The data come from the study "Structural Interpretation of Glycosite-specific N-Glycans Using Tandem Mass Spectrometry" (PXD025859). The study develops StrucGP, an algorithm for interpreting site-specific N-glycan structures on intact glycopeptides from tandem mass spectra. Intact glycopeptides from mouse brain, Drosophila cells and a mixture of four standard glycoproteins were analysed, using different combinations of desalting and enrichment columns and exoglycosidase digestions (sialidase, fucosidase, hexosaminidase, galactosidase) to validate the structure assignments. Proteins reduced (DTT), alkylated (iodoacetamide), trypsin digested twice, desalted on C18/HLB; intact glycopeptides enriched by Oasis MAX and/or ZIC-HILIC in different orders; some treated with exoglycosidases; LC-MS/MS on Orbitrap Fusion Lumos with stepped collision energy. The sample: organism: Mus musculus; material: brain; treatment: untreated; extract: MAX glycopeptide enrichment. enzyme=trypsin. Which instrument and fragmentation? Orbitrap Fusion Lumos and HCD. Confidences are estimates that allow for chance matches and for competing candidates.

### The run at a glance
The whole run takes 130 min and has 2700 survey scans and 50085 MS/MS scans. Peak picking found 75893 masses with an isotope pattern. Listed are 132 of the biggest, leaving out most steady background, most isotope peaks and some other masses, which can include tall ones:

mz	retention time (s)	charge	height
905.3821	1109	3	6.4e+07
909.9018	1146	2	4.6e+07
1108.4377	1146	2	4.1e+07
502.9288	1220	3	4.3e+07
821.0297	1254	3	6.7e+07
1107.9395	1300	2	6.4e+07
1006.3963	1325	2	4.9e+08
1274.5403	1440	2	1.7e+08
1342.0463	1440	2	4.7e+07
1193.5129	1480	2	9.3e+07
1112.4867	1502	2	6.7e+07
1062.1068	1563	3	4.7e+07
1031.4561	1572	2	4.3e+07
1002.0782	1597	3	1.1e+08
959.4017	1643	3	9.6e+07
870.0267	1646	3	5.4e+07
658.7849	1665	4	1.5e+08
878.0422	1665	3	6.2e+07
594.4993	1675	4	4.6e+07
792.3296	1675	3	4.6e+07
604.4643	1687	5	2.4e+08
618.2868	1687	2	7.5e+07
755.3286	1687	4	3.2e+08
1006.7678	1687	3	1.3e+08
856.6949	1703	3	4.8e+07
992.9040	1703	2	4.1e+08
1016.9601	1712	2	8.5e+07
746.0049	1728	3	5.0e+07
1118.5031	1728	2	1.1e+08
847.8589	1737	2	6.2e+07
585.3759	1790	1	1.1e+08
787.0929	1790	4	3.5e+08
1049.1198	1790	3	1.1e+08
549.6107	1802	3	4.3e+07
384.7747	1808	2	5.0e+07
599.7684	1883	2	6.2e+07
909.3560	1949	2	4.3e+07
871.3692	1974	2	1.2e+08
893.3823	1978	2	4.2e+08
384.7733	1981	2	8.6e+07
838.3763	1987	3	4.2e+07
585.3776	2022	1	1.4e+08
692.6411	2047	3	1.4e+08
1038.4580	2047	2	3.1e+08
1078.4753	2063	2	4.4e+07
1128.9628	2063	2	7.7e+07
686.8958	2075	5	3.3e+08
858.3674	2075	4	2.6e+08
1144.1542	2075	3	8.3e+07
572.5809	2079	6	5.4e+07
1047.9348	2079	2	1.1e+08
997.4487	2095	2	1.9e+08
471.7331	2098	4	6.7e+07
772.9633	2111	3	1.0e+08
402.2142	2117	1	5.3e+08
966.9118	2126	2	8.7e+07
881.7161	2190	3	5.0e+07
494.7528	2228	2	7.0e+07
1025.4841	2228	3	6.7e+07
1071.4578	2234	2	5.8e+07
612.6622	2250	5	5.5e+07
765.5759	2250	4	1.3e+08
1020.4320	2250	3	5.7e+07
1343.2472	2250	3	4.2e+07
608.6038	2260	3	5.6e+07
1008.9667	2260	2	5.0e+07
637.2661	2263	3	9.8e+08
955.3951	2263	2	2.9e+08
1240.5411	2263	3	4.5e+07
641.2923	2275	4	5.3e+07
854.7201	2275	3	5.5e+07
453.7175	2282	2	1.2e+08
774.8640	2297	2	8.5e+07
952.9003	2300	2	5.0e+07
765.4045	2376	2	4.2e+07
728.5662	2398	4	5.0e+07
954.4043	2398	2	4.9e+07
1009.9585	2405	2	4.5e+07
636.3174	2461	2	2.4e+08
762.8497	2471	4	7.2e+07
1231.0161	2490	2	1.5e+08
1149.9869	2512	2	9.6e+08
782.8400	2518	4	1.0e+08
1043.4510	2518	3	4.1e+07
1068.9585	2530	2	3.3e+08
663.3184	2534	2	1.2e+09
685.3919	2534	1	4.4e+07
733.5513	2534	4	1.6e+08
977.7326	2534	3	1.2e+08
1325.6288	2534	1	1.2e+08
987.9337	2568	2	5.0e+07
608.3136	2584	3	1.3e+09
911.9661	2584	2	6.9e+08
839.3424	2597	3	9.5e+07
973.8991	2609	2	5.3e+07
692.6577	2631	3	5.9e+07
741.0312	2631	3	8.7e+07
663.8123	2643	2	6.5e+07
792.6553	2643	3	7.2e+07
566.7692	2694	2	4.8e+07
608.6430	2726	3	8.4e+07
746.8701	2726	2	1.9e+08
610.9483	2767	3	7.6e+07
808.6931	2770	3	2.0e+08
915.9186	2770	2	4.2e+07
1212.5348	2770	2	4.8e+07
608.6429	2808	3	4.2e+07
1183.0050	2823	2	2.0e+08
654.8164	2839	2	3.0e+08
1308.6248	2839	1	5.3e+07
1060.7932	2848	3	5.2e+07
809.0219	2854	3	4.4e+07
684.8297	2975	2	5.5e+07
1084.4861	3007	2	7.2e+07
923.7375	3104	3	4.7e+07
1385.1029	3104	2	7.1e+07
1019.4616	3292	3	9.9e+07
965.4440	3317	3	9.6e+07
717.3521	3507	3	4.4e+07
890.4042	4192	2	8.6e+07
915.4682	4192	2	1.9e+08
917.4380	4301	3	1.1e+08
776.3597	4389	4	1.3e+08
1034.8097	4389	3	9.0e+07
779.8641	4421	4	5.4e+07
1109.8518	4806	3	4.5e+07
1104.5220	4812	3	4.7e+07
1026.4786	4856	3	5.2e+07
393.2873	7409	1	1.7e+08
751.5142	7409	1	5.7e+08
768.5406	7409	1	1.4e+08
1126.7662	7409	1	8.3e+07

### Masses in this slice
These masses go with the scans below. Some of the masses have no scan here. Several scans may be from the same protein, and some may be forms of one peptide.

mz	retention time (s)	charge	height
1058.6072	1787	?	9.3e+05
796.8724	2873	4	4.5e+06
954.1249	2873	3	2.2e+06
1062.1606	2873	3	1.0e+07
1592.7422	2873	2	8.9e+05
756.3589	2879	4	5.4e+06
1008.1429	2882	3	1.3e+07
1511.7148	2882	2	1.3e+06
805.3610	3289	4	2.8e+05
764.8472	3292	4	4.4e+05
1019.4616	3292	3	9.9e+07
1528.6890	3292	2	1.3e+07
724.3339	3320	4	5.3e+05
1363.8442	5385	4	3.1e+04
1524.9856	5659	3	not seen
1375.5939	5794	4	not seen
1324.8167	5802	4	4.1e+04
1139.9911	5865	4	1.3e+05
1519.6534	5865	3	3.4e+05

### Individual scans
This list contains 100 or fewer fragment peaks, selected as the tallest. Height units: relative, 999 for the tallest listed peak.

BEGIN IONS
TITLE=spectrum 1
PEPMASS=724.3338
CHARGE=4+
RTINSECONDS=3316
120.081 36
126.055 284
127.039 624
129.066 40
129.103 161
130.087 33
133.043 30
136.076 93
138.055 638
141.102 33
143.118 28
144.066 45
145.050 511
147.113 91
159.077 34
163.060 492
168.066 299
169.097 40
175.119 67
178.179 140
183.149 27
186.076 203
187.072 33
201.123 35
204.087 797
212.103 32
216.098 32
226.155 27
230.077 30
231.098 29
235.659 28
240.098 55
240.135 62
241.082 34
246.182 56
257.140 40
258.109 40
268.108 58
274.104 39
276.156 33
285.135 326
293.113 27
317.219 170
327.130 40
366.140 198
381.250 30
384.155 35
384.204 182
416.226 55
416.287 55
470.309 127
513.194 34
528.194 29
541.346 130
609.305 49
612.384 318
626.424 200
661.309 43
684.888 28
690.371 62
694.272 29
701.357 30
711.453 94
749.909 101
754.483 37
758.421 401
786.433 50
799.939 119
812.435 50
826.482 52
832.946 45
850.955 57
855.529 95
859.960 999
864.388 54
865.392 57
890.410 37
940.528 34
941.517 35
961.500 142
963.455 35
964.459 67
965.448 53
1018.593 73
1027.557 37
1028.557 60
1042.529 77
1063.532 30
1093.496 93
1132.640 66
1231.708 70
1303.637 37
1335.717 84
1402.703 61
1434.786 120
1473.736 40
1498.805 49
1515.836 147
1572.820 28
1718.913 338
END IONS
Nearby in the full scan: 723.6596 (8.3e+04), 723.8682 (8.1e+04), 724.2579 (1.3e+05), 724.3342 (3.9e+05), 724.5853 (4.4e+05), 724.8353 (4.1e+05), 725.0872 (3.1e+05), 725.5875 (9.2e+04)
Interpretation: FHVN[Glycan:HexNAc2Hex6]YTQPLVAVK, high, 90%
Protein: Sodium/potassium-transporting ATPase subunit beta-2 (Atp1b2, P14231)
Fragment ions:
immonium F 120.08
y1-H2O 129.10
y1-NH3 130.09
immonium Y 136.08
oxonium HexNAc fragment 138.06
oxonium HexNAc fragment 144.07
y1 147.11
oxonium HexNAc-2H2O 168.07
oxonium HexNAc-H2O 186.08
oxonium HexNAc 204.09
y2 246.18
a2 257.14
b2 285.14
y3 317.22
oxonium HexHexNAc 366.14
PLVA internal 381.25
b3 384.20
y4 416.29
oxonium Hex2HexNAc 528.19
y6 626.42
b5 661.31
y12++ 684.89
y7 754.48
Y0++ 758.42
y8 855.53
Y1++ 859.96
b7 890.41
Y2++ 961.50
precursor+++ 965.45
y9 1018.59
Y3++ 1042.53
y10 1132.64
y11 1231.71
Y0 1515.84
Y1 1718.91

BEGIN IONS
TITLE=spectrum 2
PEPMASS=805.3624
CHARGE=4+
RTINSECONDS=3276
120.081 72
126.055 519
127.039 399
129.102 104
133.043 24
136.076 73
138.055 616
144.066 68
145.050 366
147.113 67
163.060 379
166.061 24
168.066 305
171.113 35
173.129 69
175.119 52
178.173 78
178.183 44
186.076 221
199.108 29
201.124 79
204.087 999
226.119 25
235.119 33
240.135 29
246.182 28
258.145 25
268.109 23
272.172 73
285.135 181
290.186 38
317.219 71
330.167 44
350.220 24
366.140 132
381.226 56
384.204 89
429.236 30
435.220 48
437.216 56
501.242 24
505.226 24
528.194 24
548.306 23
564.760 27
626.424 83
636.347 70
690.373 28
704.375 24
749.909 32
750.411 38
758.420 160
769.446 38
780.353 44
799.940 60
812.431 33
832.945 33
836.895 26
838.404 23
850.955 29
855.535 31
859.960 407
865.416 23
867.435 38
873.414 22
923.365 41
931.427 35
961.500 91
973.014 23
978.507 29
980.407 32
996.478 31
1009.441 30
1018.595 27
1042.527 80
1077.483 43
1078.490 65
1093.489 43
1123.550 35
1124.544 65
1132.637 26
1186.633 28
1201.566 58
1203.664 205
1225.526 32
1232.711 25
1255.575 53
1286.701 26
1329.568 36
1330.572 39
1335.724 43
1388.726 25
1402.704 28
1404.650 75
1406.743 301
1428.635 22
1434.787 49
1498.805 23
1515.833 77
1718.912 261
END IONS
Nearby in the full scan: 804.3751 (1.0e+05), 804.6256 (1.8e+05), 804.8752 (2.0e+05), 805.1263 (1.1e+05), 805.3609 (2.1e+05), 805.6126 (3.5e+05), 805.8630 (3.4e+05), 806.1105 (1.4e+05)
Interpretation: FHVN[Glycan:HexNAc2Hex8]YTQPLVAVK, high, 90%
Protein: Sodium/potassium-transporting ATPase subunit beta-2 (Atp1b2, P14231)
Fragment ions:
immonium F 120.08
y1-H2O 129.10
immonium Y 136.08
oxonium HexNAc fragment 138.06
oxonium HexNAc fragment 144.07
y1 147.11
oxonium HexNAc-2H2O 168.07
VA internal 171.11
oxonium HexNAc-H2O 186.08
oxonium HexNAc 204.09
QP internal 226.12
y2 246.18
b2 285.14
y3 317.22
oxonium HexHexNAc 366.14
b3 384.20
oxonium Hex2HexNAc 528.19
y6 626.42
Y0++ 758.42
y8 855.54
Y1++ 859.96
Y2++ 961.50
y9 1018.60
Y3++ 1042.53
Y4++ 1123.55
y10 1132.64
Y0 1515.83
Y1 1718.91

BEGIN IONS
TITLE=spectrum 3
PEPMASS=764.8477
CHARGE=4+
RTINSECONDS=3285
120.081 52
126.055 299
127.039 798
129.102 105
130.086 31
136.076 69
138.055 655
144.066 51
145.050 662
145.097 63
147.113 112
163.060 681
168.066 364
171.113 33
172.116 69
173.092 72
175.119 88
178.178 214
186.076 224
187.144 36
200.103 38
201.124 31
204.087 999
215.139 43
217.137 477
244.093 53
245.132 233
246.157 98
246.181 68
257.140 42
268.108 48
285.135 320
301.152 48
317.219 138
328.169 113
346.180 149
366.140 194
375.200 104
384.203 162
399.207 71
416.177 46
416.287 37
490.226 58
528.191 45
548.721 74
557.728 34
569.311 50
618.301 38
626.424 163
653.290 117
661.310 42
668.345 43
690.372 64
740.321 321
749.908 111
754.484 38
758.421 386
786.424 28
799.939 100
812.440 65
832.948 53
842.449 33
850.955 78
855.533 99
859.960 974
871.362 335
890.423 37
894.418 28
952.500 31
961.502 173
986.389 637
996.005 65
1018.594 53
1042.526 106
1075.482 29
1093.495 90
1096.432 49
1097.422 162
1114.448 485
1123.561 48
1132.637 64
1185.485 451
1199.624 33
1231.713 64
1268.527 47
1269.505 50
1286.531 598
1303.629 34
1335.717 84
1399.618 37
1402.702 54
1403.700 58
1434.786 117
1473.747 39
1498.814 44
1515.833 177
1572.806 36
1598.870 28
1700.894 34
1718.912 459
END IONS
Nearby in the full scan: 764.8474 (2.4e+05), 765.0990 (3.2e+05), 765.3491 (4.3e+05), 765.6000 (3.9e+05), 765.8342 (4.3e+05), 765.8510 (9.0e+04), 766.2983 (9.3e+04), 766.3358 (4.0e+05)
Interpretation: FHVN[Glycan:HexNAc2Hex7]YTQPLVAVK, high, 90%
Protein: Sodium/potassium-transporting ATPase subunit beta-2 (Atp1b2, P14231)
Fragment ions:
immonium F 120.08
y1-H2O 129.10
y1-NH3 130.09
immonium Y 136.08
oxonium HexNAc fragment 138.06
oxonium HexNAc fragment 144.07
y1 147.11
oxonium HexNAc-2H2O 168.07
VA internal 171.11
oxonium HexNAc-H2O 186.08
oxonium HexNAc 204.09
y2 246.18
a2 257.14
b2 285.14
y3 317.22
oxonium HexHexNAc 366.14
b3 384.20
y4 416.29
oxonium Hex2HexNAc 528.19
y6 626.42
b5 661.31
y7 754.48
Y0++ 758.42
y8 855.53
Y1++ 859.96
b7 890.42
Y2++ 961.50
y9 1018.59
Y3++ 1042.53
Y4++ 1123.56
y10 1132.64
b10 1199.62
y11 1231.71
Y0 1515.83
Y1 1718.91

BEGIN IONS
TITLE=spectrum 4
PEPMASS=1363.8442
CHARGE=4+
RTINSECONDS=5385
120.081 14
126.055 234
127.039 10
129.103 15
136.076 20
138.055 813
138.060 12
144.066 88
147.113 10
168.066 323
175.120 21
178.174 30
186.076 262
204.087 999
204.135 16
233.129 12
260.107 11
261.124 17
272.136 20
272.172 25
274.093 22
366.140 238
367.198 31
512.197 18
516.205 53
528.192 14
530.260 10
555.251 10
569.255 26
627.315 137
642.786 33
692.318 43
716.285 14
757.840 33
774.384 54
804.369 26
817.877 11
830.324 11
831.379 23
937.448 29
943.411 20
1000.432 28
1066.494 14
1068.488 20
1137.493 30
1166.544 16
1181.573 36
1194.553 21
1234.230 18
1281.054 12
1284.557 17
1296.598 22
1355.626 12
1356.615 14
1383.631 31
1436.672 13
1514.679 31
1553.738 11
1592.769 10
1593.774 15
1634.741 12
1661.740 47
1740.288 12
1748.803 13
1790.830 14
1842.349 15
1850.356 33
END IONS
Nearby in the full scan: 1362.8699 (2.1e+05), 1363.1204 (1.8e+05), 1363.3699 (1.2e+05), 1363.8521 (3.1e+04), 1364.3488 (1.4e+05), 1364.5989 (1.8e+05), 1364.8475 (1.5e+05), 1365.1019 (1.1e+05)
Interpretation: RDEDAENLGHFVMFPANGSIDLMYFPYYGK plus an N-glycan near 1956 Da; its composition is open, high, 90%
Protein: Sodium/potassium-transporting ATPase subunit beta-2 (Atp1b2, P14231)
Fragment ions:
immonium F 120.08
y1-H2O 129.10
immonium Y 136.08
oxonium HexNAc fragment 138.06
oxonium HexNAc fragment 144.07
y1 147.11
oxonium HexNAc-2H2O 168.07
oxonium HexNAc-H2O 186.08
oxonium HexNAc 204.09
y2 204.14
PY-CO internal 233.13
PY internal 261.12
b2 272.14
oxonium HexHexNAc 366.14
y3 367.20
oxonium HexHexNAcFuc 512.20
b4 516.21
oxonium Hex2HexNAc 528.19
y4 530.26
b10++ 569.26
y5 627.32
b11++ 642.79
b12++ 692.32
b6 716.29
b13++ 757.84
y6 774.38
b7 830.32
b14++ 831.38
y7 937.45
b8 943.41
b9 1000.43
y8 1068.49
b10 1137.49
y9 1181.57
b11 1284.56
y10 1296.60
b12 1383.63
b13 1514.68
y13 1553.74
b14 1661.74
Y0++ 1748.80
Y1++ 1850.36

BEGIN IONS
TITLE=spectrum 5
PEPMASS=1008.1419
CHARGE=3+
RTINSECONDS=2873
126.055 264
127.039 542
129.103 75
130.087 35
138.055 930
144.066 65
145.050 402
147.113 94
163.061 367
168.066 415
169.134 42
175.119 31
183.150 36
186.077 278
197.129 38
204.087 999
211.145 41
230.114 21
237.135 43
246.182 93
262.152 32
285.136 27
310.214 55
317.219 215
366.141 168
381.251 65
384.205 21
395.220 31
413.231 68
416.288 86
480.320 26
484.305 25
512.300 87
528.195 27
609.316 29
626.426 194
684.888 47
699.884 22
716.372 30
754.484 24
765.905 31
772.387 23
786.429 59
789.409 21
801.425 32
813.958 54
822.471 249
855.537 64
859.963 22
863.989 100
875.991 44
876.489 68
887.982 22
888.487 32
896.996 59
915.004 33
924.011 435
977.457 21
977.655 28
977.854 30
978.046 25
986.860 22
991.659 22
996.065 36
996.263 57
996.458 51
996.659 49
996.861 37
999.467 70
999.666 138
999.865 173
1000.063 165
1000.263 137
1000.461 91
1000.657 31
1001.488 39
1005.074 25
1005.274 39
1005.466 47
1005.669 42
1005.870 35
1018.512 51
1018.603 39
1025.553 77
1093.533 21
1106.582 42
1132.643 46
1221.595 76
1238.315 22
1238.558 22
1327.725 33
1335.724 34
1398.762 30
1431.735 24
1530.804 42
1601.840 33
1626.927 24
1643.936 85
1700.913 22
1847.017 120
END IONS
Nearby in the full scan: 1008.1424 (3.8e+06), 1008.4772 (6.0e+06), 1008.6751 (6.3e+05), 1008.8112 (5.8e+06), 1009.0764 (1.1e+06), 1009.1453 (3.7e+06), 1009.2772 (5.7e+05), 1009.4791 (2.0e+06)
Interpretation: KFHVN[Glycan:HexNAc2Hex6]YTQPLVAVK, high, 90%
Protein: Sodium/potassium-transporting ATPase subunit beta-2 (Atp1b2, P14231)
Fragment ions:
y1-H2O 129.10
y1-NH3 130.09
oxonium HexNAc fragment 138.06
oxonium HexNAc fragment 144.07
y1 147.11
oxonium HexNAc-2H2O 168.07
PL-CO internal 183.15
oxonium HexNAc-H2O 186.08
oxonium HexNAc 204.09
PL internal 211.15
TQ internal 230.11
HV internal 237.14
y2 246.18
FH internal 285.14
PLV internal 310.21
y3 317.22
oxonium HexHexNAc 366.14
PLVA internal 381.25
FHV internal 384.21
b3-H2O 395.22
b3 413.23
y4 416.29
PLVAV internal 480.32
a4 484.31
b4 512.30
oxonium Hex2HexNAc 528.20
b5-NH3 609.32
y6 626.43
y12++ 684.89
b12++ 699.88
y7 754.48
b6-NH3 772.39
b6 789.41
Y0++ 822.47
y8 855.54
Y1++ 924.01
b8-NH3 1001.49
b8 1018.51
y9 1018.60
Y2++ 1025.55
Y3++ 1106.58
y10 1132.64
b11 1327.73
b12 1398.76
Y0 1643.94
Y1 1847.02

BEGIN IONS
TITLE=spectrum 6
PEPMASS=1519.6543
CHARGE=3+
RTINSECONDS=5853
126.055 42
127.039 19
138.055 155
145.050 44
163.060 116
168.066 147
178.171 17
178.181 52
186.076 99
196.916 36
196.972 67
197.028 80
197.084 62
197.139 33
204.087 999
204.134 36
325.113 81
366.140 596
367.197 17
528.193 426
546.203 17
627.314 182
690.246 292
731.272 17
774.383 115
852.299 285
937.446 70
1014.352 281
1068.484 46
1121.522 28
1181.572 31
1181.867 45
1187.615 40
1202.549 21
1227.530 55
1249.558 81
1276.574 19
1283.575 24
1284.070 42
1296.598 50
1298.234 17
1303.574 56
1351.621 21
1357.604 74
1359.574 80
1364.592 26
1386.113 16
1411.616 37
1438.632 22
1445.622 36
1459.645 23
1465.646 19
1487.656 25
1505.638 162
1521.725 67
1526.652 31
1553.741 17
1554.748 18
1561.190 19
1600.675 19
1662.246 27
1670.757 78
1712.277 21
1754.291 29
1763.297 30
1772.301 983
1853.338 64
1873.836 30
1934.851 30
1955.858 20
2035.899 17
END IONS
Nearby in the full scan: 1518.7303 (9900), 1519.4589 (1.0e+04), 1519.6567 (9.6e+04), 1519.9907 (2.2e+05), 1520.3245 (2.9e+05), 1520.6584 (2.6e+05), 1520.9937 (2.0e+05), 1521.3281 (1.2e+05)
Interpretation: DEDAENLGHFVMFPAN[Glycan:HexNAc2Hex5]GSIDLMYFPYYGK, high, 90%
Protein: Sodium/potassium-transporting ATPase subunit beta-2 (Atp1b2, P14231)
Fragment ions:
oxonium HexNAc fragment 138.06
oxonium HexNAc-2H2O 168.07
oxonium HexNAc-H2O 186.08
oxonium HexNAc 204.09
y2 204.13
oxonium HexHexNAc 366.14
y3 367.20
oxonium Hex2HexNAc 528.19
y5 627.31
y6 774.38
y7 937.45
y8 1068.48
y9 1181.57
Y1+++ 1181.87
b11 1227.53
Y2+++ 1249.56
b23++ 1284.07
y10 1296.60
Y3+++ 1303.57
b24++ 1357.60
Y5+++ 1411.62
b26++ 1487.66
b13 1505.64
y13 1553.74
y13 M+1 1554.75
Y0++ 1670.76
Y1++ 1772.30
Y2++ 1873.84
Y4++ 2035.90

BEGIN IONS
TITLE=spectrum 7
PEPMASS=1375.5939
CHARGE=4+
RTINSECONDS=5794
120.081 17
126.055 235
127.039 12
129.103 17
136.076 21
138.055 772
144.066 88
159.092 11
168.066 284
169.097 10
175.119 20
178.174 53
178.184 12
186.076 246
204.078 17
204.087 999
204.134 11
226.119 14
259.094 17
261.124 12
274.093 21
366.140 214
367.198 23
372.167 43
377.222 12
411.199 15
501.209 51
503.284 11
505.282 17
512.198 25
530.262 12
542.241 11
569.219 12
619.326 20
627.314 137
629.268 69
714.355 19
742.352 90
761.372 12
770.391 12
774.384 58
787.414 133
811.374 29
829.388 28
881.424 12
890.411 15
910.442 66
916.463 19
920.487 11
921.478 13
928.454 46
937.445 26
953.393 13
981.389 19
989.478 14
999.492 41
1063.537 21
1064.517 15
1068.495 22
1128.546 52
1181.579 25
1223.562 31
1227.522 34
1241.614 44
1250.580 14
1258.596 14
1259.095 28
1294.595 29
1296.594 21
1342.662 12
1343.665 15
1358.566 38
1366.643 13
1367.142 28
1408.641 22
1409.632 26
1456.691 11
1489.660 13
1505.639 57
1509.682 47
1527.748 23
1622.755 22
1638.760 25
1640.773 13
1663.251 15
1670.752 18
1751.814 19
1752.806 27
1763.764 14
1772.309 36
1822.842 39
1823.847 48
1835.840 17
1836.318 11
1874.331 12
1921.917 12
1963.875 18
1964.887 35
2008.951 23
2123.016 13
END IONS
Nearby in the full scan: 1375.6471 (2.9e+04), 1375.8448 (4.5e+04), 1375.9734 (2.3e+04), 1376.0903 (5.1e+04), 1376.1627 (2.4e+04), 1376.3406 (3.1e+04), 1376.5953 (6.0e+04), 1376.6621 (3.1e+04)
Interpretation: DEDAENLGHFVMFPANGSIDLMYFPYYGK plus an N-glycan near 2159 Da; its composition is open, high, 90%
Protein: Sodium/potassium-transporting ATPase subunit beta-2 (Atp1b2, P14231)
Fragment ions:
immonium F 120.08
y1-H2O 129.10
immonium Y 136.08
oxonium HexNAc fragment 138.06
oxonium HexNAc fragment 144.07
oxonium HexNAc-2H2O 168.07
PA internal 169.10
oxonium HexNAc-H2O 186.08
oxonium HexNAc 204.09
y2 204.13
PY internal 261.12
oxonium HexHexNAc 366.14
y3 367.20
oxonium HexHexNAcFuc 512.20
y4 530.26
y5 627.31
y6 774.38
y7 937.45
a9 953.39
b9 981.39
y8 1068.50
y9 1181.58
b11 1227.52
y10 1296.59
b12 1358.57
b13 1505.64
Y0++ 1670.75
Y1++ 1772.31

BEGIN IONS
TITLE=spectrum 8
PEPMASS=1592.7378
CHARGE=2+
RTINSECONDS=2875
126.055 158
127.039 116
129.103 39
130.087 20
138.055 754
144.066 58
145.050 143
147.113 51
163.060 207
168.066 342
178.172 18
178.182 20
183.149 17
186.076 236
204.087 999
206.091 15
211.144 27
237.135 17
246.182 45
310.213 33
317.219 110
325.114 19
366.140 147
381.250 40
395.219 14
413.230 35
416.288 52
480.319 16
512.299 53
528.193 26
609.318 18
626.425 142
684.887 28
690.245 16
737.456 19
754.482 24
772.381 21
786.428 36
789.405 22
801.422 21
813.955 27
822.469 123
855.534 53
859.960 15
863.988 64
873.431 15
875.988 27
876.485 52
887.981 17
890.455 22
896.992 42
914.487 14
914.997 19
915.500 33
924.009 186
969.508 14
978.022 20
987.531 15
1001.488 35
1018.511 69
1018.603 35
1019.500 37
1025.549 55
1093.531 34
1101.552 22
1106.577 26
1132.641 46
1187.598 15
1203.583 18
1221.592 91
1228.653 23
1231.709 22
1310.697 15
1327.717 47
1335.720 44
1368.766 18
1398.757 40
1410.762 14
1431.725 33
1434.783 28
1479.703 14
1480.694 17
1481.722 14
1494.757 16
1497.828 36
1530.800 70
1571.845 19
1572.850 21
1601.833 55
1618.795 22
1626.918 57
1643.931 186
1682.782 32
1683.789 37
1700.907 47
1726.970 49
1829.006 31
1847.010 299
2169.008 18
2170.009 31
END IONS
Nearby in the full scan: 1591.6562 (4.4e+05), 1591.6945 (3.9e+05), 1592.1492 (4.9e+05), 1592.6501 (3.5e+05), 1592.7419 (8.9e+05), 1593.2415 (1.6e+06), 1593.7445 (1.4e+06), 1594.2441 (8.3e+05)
Interpretation: KFHVN[Glycan:HexNAc2Hex7]YTQPLVAVK, high, 90%
Protein: Sodium/potassium-transporting ATPase subunit beta-2 (Atp1b2, P14231)
Fragment ions:
y1-H2O 129.10
y1-NH3 130.09
oxonium HexNAc fragment 138.06
oxonium HexNAc fragment 144.07
y1 147.11
oxonium HexNAc-2H2O 168.07
PL-CO internal 183.15
oxonium HexNAc-H2O 186.08
oxonium HexNAc 204.09
PL internal 211.14
HV internal 237.14
y2 246.18
PLV internal 310.21
y3 317.22
oxonium HexHexNAc 366.14
PLVA internal 381.25
b3-H2O 395.22
b3 413.23
y4 416.29
PLVAV internal 480.32
b4 512.30
oxonium Hex2HexNAc 528.19
b5-NH3 609.32
y6 626.43
y12++ 684.89
y7-NH3 737.46
y7 754.48
b6-NH3 772.38
b6 789.41
Y0++ 822.47
y8 855.53
b7-NH3 873.43
b7 890.46
Y1++ 924.01
b8-NH3 1001.49
b8 1018.51
y9 1018.60
Y2++ 1025.55
Y3++ 1106.58
y10 1132.64
Y4++ 1187.60
b10 1228.65
y11 1231.71
b11-NH3 1310.70
b11 1327.72
y12 1368.77
b12 1398.76
b13 1497.83
Y0 1643.93
Y1 1847.01

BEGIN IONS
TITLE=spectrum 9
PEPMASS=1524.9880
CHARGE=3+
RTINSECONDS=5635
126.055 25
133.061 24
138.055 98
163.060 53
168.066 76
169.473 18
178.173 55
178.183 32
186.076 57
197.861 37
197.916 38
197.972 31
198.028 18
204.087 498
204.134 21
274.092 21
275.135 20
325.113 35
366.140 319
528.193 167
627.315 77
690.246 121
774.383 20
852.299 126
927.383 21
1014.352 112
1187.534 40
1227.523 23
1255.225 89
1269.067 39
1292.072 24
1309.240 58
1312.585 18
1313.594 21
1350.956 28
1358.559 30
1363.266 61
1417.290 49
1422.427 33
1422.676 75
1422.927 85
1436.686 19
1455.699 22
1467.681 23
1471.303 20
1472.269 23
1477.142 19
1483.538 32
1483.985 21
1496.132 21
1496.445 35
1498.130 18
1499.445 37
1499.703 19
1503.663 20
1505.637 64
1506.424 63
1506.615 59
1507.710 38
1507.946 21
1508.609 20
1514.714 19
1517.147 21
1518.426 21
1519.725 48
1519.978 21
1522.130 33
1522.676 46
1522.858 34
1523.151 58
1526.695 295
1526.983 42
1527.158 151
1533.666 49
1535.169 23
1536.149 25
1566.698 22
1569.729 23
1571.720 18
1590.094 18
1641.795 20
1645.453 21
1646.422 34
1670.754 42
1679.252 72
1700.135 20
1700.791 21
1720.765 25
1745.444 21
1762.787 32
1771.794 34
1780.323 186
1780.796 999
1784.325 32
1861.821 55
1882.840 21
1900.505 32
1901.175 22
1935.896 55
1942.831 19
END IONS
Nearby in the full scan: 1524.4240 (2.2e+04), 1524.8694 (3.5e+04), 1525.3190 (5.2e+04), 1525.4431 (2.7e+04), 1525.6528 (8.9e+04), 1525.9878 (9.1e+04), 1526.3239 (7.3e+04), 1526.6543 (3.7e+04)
Interpretation: no confident match

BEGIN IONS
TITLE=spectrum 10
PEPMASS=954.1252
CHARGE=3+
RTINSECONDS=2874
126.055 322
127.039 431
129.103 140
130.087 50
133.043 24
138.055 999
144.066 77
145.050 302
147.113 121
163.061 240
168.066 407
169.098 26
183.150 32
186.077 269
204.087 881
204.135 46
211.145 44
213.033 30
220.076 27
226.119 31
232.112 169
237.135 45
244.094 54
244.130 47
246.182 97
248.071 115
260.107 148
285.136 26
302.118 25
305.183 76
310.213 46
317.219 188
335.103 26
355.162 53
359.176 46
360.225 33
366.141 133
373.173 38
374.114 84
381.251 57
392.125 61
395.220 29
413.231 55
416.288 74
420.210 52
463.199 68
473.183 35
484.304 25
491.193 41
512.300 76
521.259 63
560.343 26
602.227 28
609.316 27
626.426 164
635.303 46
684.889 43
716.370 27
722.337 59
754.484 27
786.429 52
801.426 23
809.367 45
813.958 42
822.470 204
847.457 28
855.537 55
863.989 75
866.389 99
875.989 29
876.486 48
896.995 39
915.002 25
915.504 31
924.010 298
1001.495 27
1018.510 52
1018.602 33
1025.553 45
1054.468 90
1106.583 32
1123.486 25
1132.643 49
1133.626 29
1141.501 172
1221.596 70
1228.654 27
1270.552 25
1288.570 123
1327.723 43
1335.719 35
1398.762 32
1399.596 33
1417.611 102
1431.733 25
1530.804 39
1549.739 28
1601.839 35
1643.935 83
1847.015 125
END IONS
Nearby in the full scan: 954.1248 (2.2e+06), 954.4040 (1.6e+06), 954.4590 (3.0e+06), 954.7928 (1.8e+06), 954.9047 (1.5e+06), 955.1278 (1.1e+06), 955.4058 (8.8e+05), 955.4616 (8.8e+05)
Interpretation: KFHVN[Glycan:HexNAc2Hex5]YTQPLVAVK, high, 90%
Protein: Sodium/potassium-transporting ATPase subunit beta-2 (Atp1b2, P14231)
Fragment ions:
y1-H2O 129.10
y1-NH3 130.09
oxonium HexNAc fragment 138.06
oxonium HexNAc fragment 144.07
y1 147.11
oxonium HexNAc-2H2O 168.07
PL-CO internal 183.15
oxonium HexNAc-H2O 186.08
oxonium HexNAc 204.09
PL internal 211.15
QP internal 226.12
HV internal 237.14
y2 246.18
FH internal 285.14
PLV internal 310.21
y3 317.22
oxonium HexHexNAc 366.14
PLVA internal 381.25
b3-H2O 395.22
b3 413.23
y4 416.29
a4 484.30
b4 512.30
b5-NH3 609.32
y6 626.43
y12++ 684.89
y7 754.48
Y0++ 822.47
y8 855.54
Y1++ 924.01
b8-NH3 1001.50
b8 1018.51
y9 1018.60
Y2++ 1025.55
Y3++ 1106.58
y10 1132.64
b10 1228.65
b11 1327.72
b12 1398.76
Y0 1643.94
Y1 1847.02

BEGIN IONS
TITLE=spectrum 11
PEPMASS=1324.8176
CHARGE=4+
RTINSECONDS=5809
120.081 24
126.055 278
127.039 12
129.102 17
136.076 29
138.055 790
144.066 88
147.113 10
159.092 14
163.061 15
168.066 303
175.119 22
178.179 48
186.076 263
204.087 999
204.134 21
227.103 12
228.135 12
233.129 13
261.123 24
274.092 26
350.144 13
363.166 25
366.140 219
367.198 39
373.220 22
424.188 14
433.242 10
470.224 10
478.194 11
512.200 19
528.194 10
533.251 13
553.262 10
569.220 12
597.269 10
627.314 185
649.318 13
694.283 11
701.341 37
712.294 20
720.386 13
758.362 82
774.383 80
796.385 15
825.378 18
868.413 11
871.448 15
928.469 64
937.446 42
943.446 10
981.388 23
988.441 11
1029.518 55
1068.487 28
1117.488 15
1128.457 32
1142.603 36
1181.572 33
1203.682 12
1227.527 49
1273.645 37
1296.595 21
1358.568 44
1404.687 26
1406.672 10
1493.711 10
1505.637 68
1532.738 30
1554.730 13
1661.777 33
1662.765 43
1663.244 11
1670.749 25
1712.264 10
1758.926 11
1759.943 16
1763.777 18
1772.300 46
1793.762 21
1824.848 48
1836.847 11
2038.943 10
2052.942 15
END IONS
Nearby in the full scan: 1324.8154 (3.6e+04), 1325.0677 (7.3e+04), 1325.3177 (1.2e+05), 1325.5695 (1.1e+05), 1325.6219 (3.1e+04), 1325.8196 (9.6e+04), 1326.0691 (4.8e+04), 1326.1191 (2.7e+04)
Interpretation: DEDAENLGHFVMFPANGSIDLMYFPYYGK plus an N-glycan near 1956 Da; its composition is open, high, 90%
Protein: Sodium/potassium-transporting ATPase subunit beta-2 (Atp1b2, P14231)
Fragment ions:
immonium F 120.08
y1-H2O 129.10
immonium Y 136.08
oxonium HexNAc fragment 138.06
oxonium HexNAc fragment 144.07
y1 147.11
oxonium HexNAc-2H2O 168.07
oxonium HexNAc-H2O 186.08
oxonium HexNAc 204.09
y2 204.13
NL internal 228.14
PY-CO internal 233.13
PY internal 261.12
oxonium HexHexNAc 366.14
y3 367.20
PYY internal 424.19
oxonium HexHexNAcFuc 512.20
oxonium Hex2HexNAc 528.19
y5 627.31
y6 774.38
y7 937.45
b9 981.39
y8 1068.49
b10 1128.46
y9 1181.57
b11 1227.53
y10 1296.60
b12 1358.57
b13 1505.64
Y0++ 1670.75
Y1++ 1772.30

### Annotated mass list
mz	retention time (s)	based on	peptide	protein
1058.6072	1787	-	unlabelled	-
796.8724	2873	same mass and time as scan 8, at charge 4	KFHVN[Glycan:HexNAc2Hex7]YTQPLVAVK	Atp1b2
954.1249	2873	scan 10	KFHVN[Glycan:HexNAc2Hex5]YTQPLVAVK	Atp1b2
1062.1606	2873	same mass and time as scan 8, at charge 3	KFHVN[Glycan:HexNAc2Hex7]YTQPLVAVK	Atp1b2
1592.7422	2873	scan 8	KFHVN[Glycan:HexNAc2Hex7]YTQPLVAVK	Atp1b2
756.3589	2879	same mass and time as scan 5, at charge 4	KFHVN[Glycan:HexNAc2Hex6]YTQPLVAVK	Atp1b2
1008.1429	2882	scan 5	KFHVN[Glycan:HexNAc2Hex6]YTQPLVAVK	Atp1b2
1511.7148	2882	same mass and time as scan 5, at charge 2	KFHVN[Glycan:HexNAc2Hex6]YTQPLVAVK	Atp1b2
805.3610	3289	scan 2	FHVN[Glycan:HexNAc2Hex8]YTQPLVAVK	Atp1b2
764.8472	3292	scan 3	FHVN[Glycan:HexNAc2Hex7]YTQPLVAVK	Atp1b2
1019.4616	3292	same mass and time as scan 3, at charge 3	FHVN[Glycan:HexNAc2Hex7]YTQPLVAVK	Atp1b2
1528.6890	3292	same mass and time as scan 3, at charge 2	FHVN[Glycan:HexNAc2Hex7]YTQPLVAVK	Atp1b2
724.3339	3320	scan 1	FHVN[Glycan:HexNAc2Hex6]YTQPLVAVK	Atp1b2
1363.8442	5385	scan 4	RDEDAENLGHFVMFPANGSIDLMYFPYYGK with an N-glycan of about 1956 Da, composition not settled	Atp1b2
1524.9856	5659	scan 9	unlabelled	-
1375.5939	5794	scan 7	DEDAENLGHFVMFPANGSIDLMYFPYYGK carrying about 2159 Da of N-glycan of unsettled composition	Atp1b2
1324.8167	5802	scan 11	DEDAENLGHFVMFPANGSIDLMYFPYYGK plus an N-glycan near 1956 Da; its composition is open	Atp1b2
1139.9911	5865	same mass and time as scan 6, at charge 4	DEDAENLGHFVMFPAN[Glycan:HexNAc2Hex5]GSIDLMYFPYYGK	Atp1b2
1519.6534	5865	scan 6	DEDAENLGHFVMFPAN[Glycan:HexNAc2Hex5]GSIDLMYFPYYGK	Atp1b2

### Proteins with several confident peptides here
- Scans 1, 2, 3, 4, 5, 6, 7, 8, 10 and 11: 4 peptides of Sodium/potassium-transporting ATPase subunit beta-2 (Atp1b2, P14231). These scans cover residues 204-247 of its 290 residues.